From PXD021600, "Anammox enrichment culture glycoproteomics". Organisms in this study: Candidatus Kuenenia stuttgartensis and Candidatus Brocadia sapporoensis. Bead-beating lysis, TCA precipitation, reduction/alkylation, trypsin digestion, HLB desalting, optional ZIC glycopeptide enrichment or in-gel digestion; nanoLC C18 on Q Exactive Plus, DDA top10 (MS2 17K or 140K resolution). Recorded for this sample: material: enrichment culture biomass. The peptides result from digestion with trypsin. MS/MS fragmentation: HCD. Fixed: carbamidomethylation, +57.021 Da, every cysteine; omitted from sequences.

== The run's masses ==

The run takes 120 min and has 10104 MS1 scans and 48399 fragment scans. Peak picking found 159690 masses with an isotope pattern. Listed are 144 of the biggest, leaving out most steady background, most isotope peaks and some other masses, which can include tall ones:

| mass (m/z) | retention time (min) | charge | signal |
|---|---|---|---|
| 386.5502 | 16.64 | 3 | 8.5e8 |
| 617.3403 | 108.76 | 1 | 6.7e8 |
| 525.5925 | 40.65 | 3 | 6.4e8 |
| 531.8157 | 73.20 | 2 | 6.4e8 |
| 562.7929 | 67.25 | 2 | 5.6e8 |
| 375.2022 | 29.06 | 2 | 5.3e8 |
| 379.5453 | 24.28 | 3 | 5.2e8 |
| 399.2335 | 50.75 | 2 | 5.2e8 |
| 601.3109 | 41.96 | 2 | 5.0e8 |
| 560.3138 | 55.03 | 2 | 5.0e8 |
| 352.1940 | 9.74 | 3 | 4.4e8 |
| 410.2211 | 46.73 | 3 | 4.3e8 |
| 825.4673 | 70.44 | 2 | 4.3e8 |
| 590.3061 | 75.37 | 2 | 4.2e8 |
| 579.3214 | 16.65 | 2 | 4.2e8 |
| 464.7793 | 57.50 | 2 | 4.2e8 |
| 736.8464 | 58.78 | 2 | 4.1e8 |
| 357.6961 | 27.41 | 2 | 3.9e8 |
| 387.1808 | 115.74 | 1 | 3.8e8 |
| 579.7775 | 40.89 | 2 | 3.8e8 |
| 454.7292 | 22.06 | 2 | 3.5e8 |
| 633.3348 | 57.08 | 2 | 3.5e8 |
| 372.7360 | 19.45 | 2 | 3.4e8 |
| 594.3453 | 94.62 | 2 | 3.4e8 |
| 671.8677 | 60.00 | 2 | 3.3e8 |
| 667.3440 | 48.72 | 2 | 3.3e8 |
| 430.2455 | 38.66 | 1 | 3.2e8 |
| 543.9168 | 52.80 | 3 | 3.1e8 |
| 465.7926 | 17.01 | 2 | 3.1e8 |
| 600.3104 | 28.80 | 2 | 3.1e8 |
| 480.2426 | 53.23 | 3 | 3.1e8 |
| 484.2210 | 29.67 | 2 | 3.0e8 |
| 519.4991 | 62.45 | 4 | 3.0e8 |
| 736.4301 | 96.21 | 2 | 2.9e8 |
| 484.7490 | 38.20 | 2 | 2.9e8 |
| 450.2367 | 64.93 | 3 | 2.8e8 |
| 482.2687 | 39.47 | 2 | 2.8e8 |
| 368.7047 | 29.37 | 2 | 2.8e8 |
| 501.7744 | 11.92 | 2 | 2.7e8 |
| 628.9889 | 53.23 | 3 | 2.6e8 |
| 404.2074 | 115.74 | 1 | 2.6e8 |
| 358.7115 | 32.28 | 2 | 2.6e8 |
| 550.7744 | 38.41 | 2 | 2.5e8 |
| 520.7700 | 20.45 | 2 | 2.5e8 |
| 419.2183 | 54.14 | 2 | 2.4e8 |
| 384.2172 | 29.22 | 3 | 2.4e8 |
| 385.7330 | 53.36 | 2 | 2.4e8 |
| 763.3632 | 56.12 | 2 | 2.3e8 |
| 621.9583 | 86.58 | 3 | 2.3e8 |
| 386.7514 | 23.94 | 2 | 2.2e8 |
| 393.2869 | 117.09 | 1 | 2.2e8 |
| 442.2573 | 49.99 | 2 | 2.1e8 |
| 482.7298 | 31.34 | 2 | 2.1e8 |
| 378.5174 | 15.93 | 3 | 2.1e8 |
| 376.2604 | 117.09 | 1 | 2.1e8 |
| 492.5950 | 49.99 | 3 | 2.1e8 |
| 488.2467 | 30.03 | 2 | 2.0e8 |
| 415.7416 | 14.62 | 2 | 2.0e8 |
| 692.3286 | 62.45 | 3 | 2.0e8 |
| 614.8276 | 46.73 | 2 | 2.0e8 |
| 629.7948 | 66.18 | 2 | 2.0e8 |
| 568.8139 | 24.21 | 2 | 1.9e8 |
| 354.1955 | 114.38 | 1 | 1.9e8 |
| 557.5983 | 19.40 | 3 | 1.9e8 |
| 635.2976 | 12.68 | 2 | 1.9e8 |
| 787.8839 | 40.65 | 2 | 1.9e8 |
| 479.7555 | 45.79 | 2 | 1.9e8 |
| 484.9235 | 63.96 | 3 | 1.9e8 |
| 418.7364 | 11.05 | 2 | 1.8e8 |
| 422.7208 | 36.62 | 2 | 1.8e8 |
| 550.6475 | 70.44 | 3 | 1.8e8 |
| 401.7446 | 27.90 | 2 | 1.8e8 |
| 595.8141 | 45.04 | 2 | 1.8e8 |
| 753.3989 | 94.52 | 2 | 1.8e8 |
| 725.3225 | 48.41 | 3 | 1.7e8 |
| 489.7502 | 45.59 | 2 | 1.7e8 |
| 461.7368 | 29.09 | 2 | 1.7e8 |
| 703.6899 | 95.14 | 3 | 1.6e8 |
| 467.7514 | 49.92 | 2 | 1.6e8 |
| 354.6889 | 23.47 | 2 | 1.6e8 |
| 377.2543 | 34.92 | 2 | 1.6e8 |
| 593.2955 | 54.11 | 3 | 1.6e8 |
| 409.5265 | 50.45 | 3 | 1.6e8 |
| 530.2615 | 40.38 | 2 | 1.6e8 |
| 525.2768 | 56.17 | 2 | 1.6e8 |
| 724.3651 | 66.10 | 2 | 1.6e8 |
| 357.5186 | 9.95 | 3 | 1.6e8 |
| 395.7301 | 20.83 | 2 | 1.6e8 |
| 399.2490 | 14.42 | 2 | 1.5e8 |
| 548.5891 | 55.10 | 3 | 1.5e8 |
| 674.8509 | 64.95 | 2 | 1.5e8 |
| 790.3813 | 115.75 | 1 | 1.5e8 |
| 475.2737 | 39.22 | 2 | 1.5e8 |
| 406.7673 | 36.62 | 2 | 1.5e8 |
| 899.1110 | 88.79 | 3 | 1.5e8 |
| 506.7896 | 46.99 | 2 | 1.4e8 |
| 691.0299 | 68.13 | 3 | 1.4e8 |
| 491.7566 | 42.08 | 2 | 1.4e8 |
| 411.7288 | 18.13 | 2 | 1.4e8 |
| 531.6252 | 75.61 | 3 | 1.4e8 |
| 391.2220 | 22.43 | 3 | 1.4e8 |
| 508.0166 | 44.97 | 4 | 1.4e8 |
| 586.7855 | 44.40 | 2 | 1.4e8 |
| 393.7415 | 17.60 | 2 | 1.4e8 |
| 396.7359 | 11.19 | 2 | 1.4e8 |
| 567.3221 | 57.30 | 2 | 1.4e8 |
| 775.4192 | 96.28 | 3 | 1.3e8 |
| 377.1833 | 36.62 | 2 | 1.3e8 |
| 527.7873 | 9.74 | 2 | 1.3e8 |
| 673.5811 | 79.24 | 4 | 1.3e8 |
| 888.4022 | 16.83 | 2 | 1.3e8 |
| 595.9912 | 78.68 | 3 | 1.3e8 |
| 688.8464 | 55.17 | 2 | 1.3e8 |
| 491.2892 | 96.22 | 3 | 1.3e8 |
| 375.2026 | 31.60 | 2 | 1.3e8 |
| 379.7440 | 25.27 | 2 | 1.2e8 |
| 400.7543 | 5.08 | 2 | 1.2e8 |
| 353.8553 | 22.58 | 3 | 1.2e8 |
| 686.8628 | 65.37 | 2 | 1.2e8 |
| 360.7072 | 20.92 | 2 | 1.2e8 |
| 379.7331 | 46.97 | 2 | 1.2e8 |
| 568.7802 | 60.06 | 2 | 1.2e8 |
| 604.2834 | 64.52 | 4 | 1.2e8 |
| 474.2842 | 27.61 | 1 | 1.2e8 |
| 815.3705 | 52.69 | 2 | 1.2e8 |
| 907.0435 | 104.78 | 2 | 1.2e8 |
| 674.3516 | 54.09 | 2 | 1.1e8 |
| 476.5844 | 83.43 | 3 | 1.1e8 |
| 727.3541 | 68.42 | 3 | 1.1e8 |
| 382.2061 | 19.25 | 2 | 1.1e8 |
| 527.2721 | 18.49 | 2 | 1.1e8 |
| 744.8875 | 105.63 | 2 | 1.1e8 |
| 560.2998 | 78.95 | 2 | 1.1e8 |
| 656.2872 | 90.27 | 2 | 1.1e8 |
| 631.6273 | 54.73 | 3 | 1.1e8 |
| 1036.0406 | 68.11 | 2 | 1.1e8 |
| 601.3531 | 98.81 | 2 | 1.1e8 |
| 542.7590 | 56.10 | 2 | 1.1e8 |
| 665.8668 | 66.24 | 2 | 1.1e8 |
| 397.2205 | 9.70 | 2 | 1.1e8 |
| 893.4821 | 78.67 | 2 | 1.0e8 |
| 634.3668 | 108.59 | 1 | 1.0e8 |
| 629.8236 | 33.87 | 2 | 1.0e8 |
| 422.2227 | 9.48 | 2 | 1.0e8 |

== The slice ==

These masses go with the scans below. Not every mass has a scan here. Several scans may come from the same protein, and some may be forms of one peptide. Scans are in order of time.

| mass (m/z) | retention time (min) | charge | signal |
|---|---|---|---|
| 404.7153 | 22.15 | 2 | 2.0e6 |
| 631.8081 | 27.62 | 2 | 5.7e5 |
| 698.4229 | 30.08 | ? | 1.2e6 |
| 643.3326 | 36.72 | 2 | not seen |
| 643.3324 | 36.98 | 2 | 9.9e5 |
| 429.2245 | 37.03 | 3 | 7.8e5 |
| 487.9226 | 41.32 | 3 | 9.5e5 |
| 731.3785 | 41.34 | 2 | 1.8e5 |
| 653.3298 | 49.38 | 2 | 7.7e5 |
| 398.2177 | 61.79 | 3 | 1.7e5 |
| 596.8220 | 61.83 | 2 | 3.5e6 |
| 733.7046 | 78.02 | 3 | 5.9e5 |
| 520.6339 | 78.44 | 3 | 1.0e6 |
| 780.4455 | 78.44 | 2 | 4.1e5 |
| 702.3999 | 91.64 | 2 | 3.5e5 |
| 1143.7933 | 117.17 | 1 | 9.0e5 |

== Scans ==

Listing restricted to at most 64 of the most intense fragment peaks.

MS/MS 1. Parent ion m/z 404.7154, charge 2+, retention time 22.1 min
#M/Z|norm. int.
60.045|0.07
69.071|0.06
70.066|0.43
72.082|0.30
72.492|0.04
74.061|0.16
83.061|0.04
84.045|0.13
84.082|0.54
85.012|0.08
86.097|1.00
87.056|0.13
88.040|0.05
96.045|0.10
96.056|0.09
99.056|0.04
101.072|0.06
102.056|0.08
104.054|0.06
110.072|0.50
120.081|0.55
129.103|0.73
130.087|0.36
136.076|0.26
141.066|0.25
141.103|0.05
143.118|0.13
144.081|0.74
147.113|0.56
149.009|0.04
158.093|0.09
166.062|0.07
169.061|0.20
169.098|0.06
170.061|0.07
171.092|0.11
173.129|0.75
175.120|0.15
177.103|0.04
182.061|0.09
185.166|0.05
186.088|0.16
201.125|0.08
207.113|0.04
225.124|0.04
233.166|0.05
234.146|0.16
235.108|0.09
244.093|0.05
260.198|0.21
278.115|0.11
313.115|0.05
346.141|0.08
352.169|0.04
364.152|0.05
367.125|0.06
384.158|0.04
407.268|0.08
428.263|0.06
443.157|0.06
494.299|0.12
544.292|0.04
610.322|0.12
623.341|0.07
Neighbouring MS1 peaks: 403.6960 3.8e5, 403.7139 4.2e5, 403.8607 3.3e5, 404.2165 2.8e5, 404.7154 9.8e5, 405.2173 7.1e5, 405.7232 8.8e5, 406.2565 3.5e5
Interpretation: ANESFLK 99%
Protein: LemA family protein (KsCSTR_42050, Q1PXH0, Kuenenia stuttgartiensis)
Peak labels:
m/z 147.113: y1
m/z 260.198: y2
m/z 407.268: y3
m/z 494.299: y4
m/z 623.341: y5
m/z 186.088: b2
m/z 129.103: y1-H2O
m/z 130.087: y1-NH3
m/z 169.061: b2-NH3
m/z 158.093: a2
m/z 346.141: internal ESF-H2O
m/z 364.152: internal ESF
m/z 60.045: S immonium
m/z 84.045: E-H2O immonium
m/z 84.082: K-NH3 immonium
m/z 86.097: L/I immonium
m/z 87.056: N immonium
m/z 102.056: E immonium
m/z 120.081: F immonium

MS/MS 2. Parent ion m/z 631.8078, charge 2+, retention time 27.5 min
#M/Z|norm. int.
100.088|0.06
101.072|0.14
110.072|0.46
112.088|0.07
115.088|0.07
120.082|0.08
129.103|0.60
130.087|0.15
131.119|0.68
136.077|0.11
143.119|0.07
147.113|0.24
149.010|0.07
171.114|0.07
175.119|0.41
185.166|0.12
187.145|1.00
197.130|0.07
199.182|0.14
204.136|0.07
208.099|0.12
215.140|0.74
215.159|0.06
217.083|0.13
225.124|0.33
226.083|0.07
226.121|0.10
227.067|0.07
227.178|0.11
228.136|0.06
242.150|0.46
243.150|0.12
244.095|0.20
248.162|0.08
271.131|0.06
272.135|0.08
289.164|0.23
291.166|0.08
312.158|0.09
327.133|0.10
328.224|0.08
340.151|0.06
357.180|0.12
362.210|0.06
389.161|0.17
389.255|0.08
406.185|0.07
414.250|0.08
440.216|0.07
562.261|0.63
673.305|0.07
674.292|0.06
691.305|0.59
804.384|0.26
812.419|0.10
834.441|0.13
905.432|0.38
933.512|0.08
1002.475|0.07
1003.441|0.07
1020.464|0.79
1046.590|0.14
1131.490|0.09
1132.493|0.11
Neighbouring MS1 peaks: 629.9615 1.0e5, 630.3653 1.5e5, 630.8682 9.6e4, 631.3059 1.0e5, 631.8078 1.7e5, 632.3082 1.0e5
Interpretation: LQDTLEGSENR picked at isotope +1 99%
Protein: LemA family protein (KsCSTR_42050, Q1PXH0, Kuenenia stuttgartiensis)
Peak labels:
m/z 175.119: y1
m/z 289.164: y2
m/z 562.261: y5
m/z 691.305: y6
m/z 804.384: y7
m/z 905.432: y8
m/z 1020.464: y9
m/z 242.150: b2
m/z 357.180: b3
m/z 272.135: y2-NH3
m/z 1003.441: y9-NH3
m/z 1131.490: y10-NH3
m/z 225.124: b2-NH3
m/z 340.151: b3-NH3
m/z 440.216: b4-H2O
m/z 101.072: Q immonium
m/z 112.088: R-NH3 immonium
m/z 1132.493: y10-NH3 M+1

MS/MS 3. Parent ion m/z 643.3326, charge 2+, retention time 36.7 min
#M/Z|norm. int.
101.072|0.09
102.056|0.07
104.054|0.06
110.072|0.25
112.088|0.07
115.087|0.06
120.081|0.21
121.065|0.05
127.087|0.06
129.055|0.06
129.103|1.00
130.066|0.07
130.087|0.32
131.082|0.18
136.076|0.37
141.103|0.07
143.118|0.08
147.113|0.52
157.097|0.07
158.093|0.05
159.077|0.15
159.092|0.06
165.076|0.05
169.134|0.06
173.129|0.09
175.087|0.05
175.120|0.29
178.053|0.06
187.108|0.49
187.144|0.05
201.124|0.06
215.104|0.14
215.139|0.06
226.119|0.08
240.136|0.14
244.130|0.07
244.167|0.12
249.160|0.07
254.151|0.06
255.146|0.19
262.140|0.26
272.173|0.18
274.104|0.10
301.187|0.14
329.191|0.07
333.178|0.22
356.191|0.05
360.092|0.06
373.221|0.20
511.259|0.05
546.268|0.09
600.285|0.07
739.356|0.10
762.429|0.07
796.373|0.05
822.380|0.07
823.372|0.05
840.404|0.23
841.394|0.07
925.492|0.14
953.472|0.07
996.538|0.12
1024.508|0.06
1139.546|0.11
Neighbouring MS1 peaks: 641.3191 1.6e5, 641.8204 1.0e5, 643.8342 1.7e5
Interpretation: RGYFSAGTIADK 90%
Protein: LemA family protein (KsCSTR_42050, Q1PXH0, Kuenenia stuttgartiensis)
Peak labels:
m/z 147.113: y1
m/z 262.140: y2
m/z 333.178: y3
m/z 739.356: b7
m/z 840.404: b8
m/z 953.472: b9
m/z 1024.508: b10
m/z 1139.546: b11
m/z 129.103: y1-H2O
m/z 130.087: y1-NH3
m/z 244.130: y2-H2O
m/z 822.380: b8-H2O
m/z 823.372: b8-NH3
m/z 925.492: a9
m/z 112.088: R-NH3 immonium
m/z 120.081: F immonium
m/z 136.076: Y immonium

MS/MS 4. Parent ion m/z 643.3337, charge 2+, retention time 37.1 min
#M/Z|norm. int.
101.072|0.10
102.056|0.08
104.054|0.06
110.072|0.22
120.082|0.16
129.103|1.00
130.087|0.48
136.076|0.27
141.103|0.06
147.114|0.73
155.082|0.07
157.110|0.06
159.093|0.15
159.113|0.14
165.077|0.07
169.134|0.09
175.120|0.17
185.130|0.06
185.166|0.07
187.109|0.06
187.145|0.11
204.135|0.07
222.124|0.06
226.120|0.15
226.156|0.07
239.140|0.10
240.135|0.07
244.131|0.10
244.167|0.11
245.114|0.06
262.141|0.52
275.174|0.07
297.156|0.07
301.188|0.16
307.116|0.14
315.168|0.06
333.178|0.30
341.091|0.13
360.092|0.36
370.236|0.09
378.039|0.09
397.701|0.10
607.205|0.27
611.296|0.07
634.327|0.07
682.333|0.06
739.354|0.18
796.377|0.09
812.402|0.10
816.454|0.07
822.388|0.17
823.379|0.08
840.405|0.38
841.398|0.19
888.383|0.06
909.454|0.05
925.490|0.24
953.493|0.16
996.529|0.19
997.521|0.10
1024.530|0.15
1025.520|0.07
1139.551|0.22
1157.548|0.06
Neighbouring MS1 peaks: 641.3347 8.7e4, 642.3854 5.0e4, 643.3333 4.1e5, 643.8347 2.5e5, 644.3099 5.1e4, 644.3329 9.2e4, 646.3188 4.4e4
The same precursor as scan 3 and at about the same time. Shared peaks include scan 3's b7, b8, b9, b10, b11, y1, y2 and y3.
Interpretation: RGYFSAGTIADK 99%
Protein: LemA family protein (KsCSTR_42050, Q1PXH0, Kuenenia stuttgartiensis)
Peak labels:
m/z 147.114: y1
m/z 262.141: y2
m/z 333.178: y3
m/z 611.296: b5
m/z 682.333: b6
m/z 739.354: b7
m/z 840.405: b8
m/z 953.493: b9
m/z 1024.530: b10
m/z 1139.551: b11
m/z 129.103: y1-H2O
m/z 130.087: y1-NH3
m/z 244.131: y2-H2O
m/z 245.114: y2-NH3
m/z 315.168: y3-H2O
m/z 822.388: b8-H2O
m/z 823.379: b8-NH3
m/z 925.490: a9
m/z 996.529: a10
m/z 634.327: precursor-H2O++
m/z 185.130: internal IA
m/z 120.082: F immonium
m/z 136.076: Y immonium

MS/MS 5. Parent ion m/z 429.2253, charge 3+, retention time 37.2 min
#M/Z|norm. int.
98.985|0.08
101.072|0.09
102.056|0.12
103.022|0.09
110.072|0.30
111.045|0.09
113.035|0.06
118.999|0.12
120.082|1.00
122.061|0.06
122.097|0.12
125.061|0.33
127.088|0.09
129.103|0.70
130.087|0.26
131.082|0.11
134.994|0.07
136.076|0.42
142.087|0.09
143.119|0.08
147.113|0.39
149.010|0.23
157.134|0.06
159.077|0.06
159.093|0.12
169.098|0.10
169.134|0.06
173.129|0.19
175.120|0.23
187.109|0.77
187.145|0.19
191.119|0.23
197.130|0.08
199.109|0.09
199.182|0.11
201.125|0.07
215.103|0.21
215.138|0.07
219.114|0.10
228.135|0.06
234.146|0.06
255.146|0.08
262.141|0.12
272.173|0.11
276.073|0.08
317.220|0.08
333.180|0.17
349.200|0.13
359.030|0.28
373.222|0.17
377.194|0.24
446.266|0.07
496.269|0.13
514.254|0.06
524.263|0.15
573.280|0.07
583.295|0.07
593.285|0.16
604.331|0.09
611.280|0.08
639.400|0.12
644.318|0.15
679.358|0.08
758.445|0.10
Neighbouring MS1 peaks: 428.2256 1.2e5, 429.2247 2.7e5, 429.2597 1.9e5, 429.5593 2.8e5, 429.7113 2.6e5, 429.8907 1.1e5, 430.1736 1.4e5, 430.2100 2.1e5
Same neutral mass as scan 4, in a different charge state and at about the same time. Recurring here: scan 4's y1, y2 and y3.
Interpretation: RGYFSAGTIADK 99%
Protein: LemA family protein (KsCSTR_42050, Q1PXH0, Kuenenia stuttgartiensis)
Peak labels:
m/z 147.113: y1
m/z 262.141: y2
m/z 333.180: y3
m/z 446.266: y4
m/z 604.331: y6
m/z 377.194: b3
m/z 524.263: b4
m/z 129.103: y1-H2O
m/z 130.087: y1-NH3
m/z 593.285: b5-H2O
m/z 349.200: a3
m/z 496.269: a4
m/z 120.082: F immonium
m/z 136.076: Y immonium

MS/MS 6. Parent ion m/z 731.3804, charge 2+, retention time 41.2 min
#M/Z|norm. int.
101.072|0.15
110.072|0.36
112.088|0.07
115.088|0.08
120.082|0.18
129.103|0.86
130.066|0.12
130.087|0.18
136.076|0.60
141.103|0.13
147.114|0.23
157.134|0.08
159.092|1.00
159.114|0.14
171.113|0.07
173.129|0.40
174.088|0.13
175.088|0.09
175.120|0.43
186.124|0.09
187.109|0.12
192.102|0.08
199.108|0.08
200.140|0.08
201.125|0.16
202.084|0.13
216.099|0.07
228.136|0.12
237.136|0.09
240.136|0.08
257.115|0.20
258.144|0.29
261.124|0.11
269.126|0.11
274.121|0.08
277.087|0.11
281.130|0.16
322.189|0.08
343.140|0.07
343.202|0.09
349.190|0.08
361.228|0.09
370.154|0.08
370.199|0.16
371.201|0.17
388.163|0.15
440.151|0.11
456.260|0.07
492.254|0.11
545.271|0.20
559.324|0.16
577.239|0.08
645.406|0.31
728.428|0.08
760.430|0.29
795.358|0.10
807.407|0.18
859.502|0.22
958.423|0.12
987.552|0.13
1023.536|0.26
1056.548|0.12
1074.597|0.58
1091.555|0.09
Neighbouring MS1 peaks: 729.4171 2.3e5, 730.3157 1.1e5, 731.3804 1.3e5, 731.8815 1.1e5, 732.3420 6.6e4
Interpretation: NSWSQVDTQLKR 99%
Protein: LemA family protein (KsCSTR_42050, Q1PXH0, Kuenenia stuttgartiensis)
Peak labels:
m/z 175.120: y1
m/z 645.406: y5
m/z 760.430: y6
m/z 859.502: y7
m/z 987.552: y8
m/z 1074.597: y9
m/z 202.084: b2
m/z 388.163: b3
m/z 370.154: b3-H2O
m/z 174.088: a2
m/z 343.202: internal TQL
m/z 101.072: Q immonium
m/z 112.088: R-NH3 immonium
m/z 159.092: W immonium

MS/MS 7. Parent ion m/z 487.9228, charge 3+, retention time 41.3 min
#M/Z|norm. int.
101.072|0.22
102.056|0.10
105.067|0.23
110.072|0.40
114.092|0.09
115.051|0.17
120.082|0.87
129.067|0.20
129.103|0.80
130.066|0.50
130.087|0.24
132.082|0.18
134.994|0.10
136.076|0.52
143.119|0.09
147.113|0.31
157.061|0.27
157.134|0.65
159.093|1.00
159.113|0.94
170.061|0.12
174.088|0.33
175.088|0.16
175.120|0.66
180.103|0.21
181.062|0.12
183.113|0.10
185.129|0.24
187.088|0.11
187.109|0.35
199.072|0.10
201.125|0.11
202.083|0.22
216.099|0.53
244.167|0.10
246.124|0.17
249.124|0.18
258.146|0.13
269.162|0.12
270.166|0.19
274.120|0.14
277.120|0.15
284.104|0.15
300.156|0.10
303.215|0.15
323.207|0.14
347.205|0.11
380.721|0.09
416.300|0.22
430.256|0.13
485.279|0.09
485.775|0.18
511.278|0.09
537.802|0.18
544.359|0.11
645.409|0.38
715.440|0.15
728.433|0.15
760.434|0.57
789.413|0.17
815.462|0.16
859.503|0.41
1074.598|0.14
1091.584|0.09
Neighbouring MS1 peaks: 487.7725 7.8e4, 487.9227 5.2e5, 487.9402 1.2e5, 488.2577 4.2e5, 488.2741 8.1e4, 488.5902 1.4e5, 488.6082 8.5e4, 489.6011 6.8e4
The same neutral mass as scan 6, at another charge and at about the same time. Shared peaks include that scan's b2, y1, y5, y6, y7 and y9.
Interpretation: NSWSQVDTQLKR 99%
Protein: LemA family protein (KsCSTR_42050, Q1PXH0, Kuenenia stuttgartiensis)
Peak labels:
m/z 175.120: y1
m/z 303.215: y2
m/z 416.300: y3
m/z 544.359: y4
m/z 645.409: y5
m/z 323.207: y5++
m/z 760.434: y6
m/z 380.721: y6++
m/z 859.503: y7
m/z 430.256: y7++
m/z 1074.598: y9
m/z 537.802: y9++
m/z 202.083: b2
m/z 485.279: y8-H2O++
m/z 485.775: y8-NH3++
m/z 174.088: a2
m/z 101.072: Q immonium
m/z 159.093: W immonium
Looks chimeric with: SVAIFESPEVQKK (3+, m/z 487.94): y1 147.113, b2 187.109, b3 258.146, y6 728.433, y7 815.462, y9 1091.584

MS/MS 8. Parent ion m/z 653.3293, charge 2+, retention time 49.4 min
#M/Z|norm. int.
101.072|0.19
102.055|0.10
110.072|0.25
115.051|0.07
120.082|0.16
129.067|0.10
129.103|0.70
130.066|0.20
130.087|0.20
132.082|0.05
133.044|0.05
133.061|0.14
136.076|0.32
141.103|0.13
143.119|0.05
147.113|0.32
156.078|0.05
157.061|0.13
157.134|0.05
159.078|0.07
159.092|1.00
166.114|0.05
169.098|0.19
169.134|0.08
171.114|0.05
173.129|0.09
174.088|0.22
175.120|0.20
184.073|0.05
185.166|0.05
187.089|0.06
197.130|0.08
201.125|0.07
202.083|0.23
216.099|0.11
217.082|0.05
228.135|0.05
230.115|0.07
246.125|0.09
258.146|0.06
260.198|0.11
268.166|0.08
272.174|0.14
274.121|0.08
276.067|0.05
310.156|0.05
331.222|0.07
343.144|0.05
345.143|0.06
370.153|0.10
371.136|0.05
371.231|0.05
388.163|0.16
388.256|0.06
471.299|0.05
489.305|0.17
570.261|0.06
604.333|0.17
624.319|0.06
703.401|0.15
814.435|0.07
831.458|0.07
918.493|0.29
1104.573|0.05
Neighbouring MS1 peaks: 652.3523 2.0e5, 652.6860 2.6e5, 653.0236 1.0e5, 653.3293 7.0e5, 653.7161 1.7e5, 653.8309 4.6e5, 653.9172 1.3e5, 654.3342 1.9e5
Against scan 6, the neutral mass is about 156.10 Da lighter. The peaks in common include scan 6's b2 and b3. Shifted by that mass: that scan's y5 to 489.305 (y4 here), y6 to 604.333 (y5 here), y7 to 703.401 (y6 here), y8 to 831.458 (y7 here), y9 to 918.493 (y8 here).
Interpretation: NSWSQVDTQLK 99%
Protein: LemA family protein (KsCSTR_42050, Q1PXH0, Kuenenia stuttgartiensis)
Peak labels:
m/z 147.113: y1
m/z 260.198: y2
m/z 388.256: y3
m/z 489.305: y4
m/z 604.333: y5
m/z 703.401: y6
m/z 831.458: y7
m/z 918.493: y8
m/z 1104.573: y9
m/z 202.083: b2
m/z 388.163: b3
m/z 129.103: y1-H2O
m/z 130.087: y1-NH3
m/z 371.231: y3-NH3
m/z 471.299: y4-H2O
m/z 814.435: y7-NH3
m/z 184.073: b2-H2O
m/z 370.153: b3-H2O
m/z 371.136: b3-NH3
m/z 174.088: a2
m/z 216.099: internal SQ
m/z 217.082: internal DT
m/z 228.135: internal QV
m/z 230.115: internal TQ
m/z 246.125: internal SW-CO
m/z 274.121: internal SW
m/z 345.143: internal DTQ
m/z 101.072: Q immonium
m/z 159.092: W immonium

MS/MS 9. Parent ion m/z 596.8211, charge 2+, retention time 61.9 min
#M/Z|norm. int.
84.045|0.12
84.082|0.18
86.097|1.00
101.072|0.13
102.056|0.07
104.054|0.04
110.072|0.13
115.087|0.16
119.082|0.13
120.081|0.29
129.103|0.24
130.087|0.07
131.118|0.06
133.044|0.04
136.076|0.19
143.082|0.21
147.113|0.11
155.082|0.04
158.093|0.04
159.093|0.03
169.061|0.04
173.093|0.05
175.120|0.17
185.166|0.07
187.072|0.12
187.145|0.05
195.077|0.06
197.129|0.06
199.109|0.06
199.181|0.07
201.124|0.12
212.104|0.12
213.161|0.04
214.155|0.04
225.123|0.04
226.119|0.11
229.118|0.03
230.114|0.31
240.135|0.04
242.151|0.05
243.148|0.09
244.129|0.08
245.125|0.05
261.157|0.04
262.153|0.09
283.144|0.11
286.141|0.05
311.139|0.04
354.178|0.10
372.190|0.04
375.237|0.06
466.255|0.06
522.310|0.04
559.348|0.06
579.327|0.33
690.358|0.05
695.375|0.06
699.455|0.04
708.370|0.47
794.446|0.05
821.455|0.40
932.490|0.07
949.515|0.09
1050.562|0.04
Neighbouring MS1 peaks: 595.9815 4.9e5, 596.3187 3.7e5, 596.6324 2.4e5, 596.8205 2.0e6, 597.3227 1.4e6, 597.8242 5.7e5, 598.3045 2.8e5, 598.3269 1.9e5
Interpretation: AATQIEGFLSR 99%
Protein: LemA family protein (KsCSTR_42050, Q1PXH0, Kuenenia stuttgartiensis)
Peak labels:
m/z 175.120: y1
m/z 262.153: y2
m/z 375.237: y3
m/z 522.310: y4
m/z 579.327: y5
m/z 708.370: y6
m/z 821.455: y7
m/z 949.515: y8
m/z 1050.562: y9
m/z 143.082: b2
m/z 244.129: b3
m/z 372.190: b4
m/z 158.093: y1-NH3
m/z 245.125: y2-NH3
m/z 690.358: y6-H2O
m/z 932.490: y8-NH3
m/z 466.255: y8-H2O++
m/z 226.119: b3-H2O
m/z 354.178: b4-H2O
m/z 115.087: a2
m/z 155.082: internal AT-H2O
m/z 169.061: internal EG-H2O
m/z 173.093: internal AT
m/z 187.072: internal EG
m/z 201.124: internal LS
m/z 212.104: internal TQ-H2O
m/z 214.155: internal QI-CO
m/z 230.114: internal TQ
m/z 242.151: internal QI
m/z 84.045: E-H2O immonium
m/z 86.097: L/I immonium
m/z 101.072: Q immonium
m/z 102.056: E immonium
m/z 120.081: F immonium

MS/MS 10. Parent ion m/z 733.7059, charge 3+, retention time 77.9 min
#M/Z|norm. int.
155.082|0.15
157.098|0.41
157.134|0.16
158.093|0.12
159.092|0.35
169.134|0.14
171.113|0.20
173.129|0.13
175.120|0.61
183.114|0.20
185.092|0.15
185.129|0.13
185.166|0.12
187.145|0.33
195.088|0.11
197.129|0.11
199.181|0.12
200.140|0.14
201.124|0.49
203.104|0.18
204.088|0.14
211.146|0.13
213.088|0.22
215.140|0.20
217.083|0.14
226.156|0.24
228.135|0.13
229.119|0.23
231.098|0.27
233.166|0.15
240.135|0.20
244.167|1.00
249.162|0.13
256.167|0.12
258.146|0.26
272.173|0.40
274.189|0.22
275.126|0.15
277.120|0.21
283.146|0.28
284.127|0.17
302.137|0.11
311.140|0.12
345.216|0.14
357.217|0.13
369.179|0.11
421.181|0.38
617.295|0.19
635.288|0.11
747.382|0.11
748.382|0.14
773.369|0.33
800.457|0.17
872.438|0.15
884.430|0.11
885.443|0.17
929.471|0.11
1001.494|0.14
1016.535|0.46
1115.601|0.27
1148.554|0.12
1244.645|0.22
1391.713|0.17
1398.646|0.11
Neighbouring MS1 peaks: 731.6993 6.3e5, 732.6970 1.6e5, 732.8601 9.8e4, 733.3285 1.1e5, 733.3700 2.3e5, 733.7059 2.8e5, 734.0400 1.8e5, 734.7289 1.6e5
Interpretation: VGVTEASYFEVSEAEKEVPK picked at isotope +1 90%
Protein: LemA family protein (KsCSTR_42050, Q1PXH0, Kuenenia stuttgartiensis)
Peak labels:
m/z 244.167: y2
m/z 800.457: y7
m/z 1016.535: y9
m/z 1115.601: y10
m/z 1244.645: y11
m/z 1391.713: y12
m/z 157.098: b2
m/z 256.167: b3
m/z 357.217: b4
m/z 1398.646: b13
m/z 226.156: y2-H2O
m/z 240.135: internal GVT-H2O
m/z 258.146: internal GVT
m/z 284.127: internal TEA-H2O
m/z 302.137: internal TEA

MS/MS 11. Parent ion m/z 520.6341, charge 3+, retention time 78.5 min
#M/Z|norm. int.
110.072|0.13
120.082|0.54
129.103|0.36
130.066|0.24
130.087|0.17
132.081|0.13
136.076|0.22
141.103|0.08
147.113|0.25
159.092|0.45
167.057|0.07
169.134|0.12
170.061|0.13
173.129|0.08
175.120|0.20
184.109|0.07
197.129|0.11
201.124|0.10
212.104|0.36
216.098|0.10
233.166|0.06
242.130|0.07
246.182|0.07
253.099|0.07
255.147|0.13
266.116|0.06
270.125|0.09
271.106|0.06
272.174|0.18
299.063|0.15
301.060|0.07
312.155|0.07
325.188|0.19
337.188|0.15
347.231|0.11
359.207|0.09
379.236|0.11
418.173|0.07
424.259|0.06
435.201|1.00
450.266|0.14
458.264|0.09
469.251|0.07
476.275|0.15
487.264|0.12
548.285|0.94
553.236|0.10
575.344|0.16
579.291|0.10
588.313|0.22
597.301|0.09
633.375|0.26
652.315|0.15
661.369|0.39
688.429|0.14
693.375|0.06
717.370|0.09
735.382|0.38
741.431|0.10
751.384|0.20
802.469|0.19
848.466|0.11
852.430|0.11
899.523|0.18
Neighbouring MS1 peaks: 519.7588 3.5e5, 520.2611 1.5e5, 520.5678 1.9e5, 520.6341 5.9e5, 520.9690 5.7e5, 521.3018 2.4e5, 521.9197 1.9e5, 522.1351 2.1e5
Interpretation: RYDLIPNLVETVK 99%
Protein: LemA family protein (KsCSTR_42050, Q1PXH0, Kuenenia stuttgartiensis)
Peak labels:
m/z 147.113: y1
m/z 246.182: y2
m/z 347.231: y3
m/z 476.275: y4
m/z 575.344: y5
m/z 688.429: y6
m/z 802.469: y7
m/z 899.523: y8
m/z 450.266: y8++
m/z 435.201: b3
m/z 548.285: b4
m/z 661.369: b5
m/z 129.103: y1-H2O
m/z 130.087: y1-NH3
m/z 458.264: y4-H2O
m/z 418.173: b3-NH3
m/z 633.375: a5
m/z 325.188: internal IPN
m/z 424.259: internal PNLV
m/z 136.076: Y immonium

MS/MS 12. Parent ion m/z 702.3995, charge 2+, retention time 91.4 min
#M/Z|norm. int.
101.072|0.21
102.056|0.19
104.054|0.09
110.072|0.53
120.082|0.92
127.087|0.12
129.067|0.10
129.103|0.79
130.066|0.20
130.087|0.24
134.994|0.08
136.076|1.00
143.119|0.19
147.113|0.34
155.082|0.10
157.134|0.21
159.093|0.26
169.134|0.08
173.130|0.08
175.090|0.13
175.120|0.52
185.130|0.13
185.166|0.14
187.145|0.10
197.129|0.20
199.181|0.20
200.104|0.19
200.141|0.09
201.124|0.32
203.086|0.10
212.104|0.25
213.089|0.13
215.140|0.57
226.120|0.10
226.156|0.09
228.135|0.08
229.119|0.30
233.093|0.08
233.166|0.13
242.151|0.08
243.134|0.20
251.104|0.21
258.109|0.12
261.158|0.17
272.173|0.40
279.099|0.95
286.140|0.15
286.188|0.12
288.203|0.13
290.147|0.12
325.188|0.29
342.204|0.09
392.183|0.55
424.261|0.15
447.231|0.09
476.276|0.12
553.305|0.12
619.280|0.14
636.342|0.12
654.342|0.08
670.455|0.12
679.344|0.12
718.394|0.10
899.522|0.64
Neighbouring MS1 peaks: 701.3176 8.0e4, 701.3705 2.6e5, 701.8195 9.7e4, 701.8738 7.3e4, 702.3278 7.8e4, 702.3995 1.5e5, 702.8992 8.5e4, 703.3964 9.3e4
Relative to scan 11, this peptide measures about 156.10 Da lighter. Recurring here: scan 11's y1, y4 and y8. Moved by the same mass: scan 11's b3 to 279.099 (b2 here), b4 to 392.183 (b3 here).
Interpretation: YDLIPNLVETVK 90%
Protein: LemA family protein (KsCSTR_42050, Q1PXH0, Kuenenia stuttgartiensis)
Peak labels:
m/z 147.113: y1
m/z 476.276: y4
m/z 899.522: y8
m/z 279.099: b2
m/z 392.183: b3
m/z 129.103: y1-H2O
m/z 130.087: y1-NH3
m/z 251.104: a2
m/z 325.188: internal IPN
m/z 342.204: internal DLI
m/z 553.305: internal PNLVE
m/z 102.056: E immonium
m/z 136.076: Y immonium

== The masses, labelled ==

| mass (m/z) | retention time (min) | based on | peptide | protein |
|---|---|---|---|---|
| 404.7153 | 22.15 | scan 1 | ANESFLK | LemA family protein (Q1PXH0) |
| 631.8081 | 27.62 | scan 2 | LQDTLEGSENR picked at isotope +1 | LemA family protein (Q1PXH0) |
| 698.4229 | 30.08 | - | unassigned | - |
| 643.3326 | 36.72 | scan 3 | RGYFSAGTIADK | LemA family protein (Q1PXH0) |
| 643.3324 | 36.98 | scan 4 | RGYFSAGTIADK | LemA family protein (Q1PXH0) |
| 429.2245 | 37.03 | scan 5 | RGYFSAGTIADK | LemA family protein (Q1PXH0) |
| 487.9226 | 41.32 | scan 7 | NSWSQVDTQLKR | LemA family protein (Q1PXH0) |
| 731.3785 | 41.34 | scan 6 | NSWSQVDTQLKR | LemA family protein (Q1PXH0) |
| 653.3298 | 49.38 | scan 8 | NSWSQVDTQLK | LemA family protein (Q1PXH0) |
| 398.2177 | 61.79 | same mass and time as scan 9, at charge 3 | AATQIEGFLSR | LemA family protein (Q1PXH0) |
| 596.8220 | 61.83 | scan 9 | AATQIEGFLSR | LemA family protein (Q1PXH0) |
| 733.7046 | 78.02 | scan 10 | VGVTEASYFEVSEAEKEVPK picked at isotope +1 | LemA family protein (Q1PXH0) |
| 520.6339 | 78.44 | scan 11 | RYDLIPNLVETVK | LemA family protein (Q1PXH0) |
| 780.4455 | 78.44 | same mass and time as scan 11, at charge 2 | RYDLIPNLVETVK | LemA family protein (Q1PXH0) |
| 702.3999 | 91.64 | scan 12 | YDLIPNLVETVK | LemA family protein (Q1PXH0) |
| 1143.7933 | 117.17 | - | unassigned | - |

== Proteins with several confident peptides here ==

- Scans 1, 2, 3, 4, 5, 6, 7, 8, 9, 10, 11 and 12: 9 peptides of LemA family protein (KsCSTR_42050, Q1PXH0, Kuenenia stuttgartiensis). These scans cover residues 38-62, 80-91, 94-104, 117-134 and 165-184 of its 187 residues.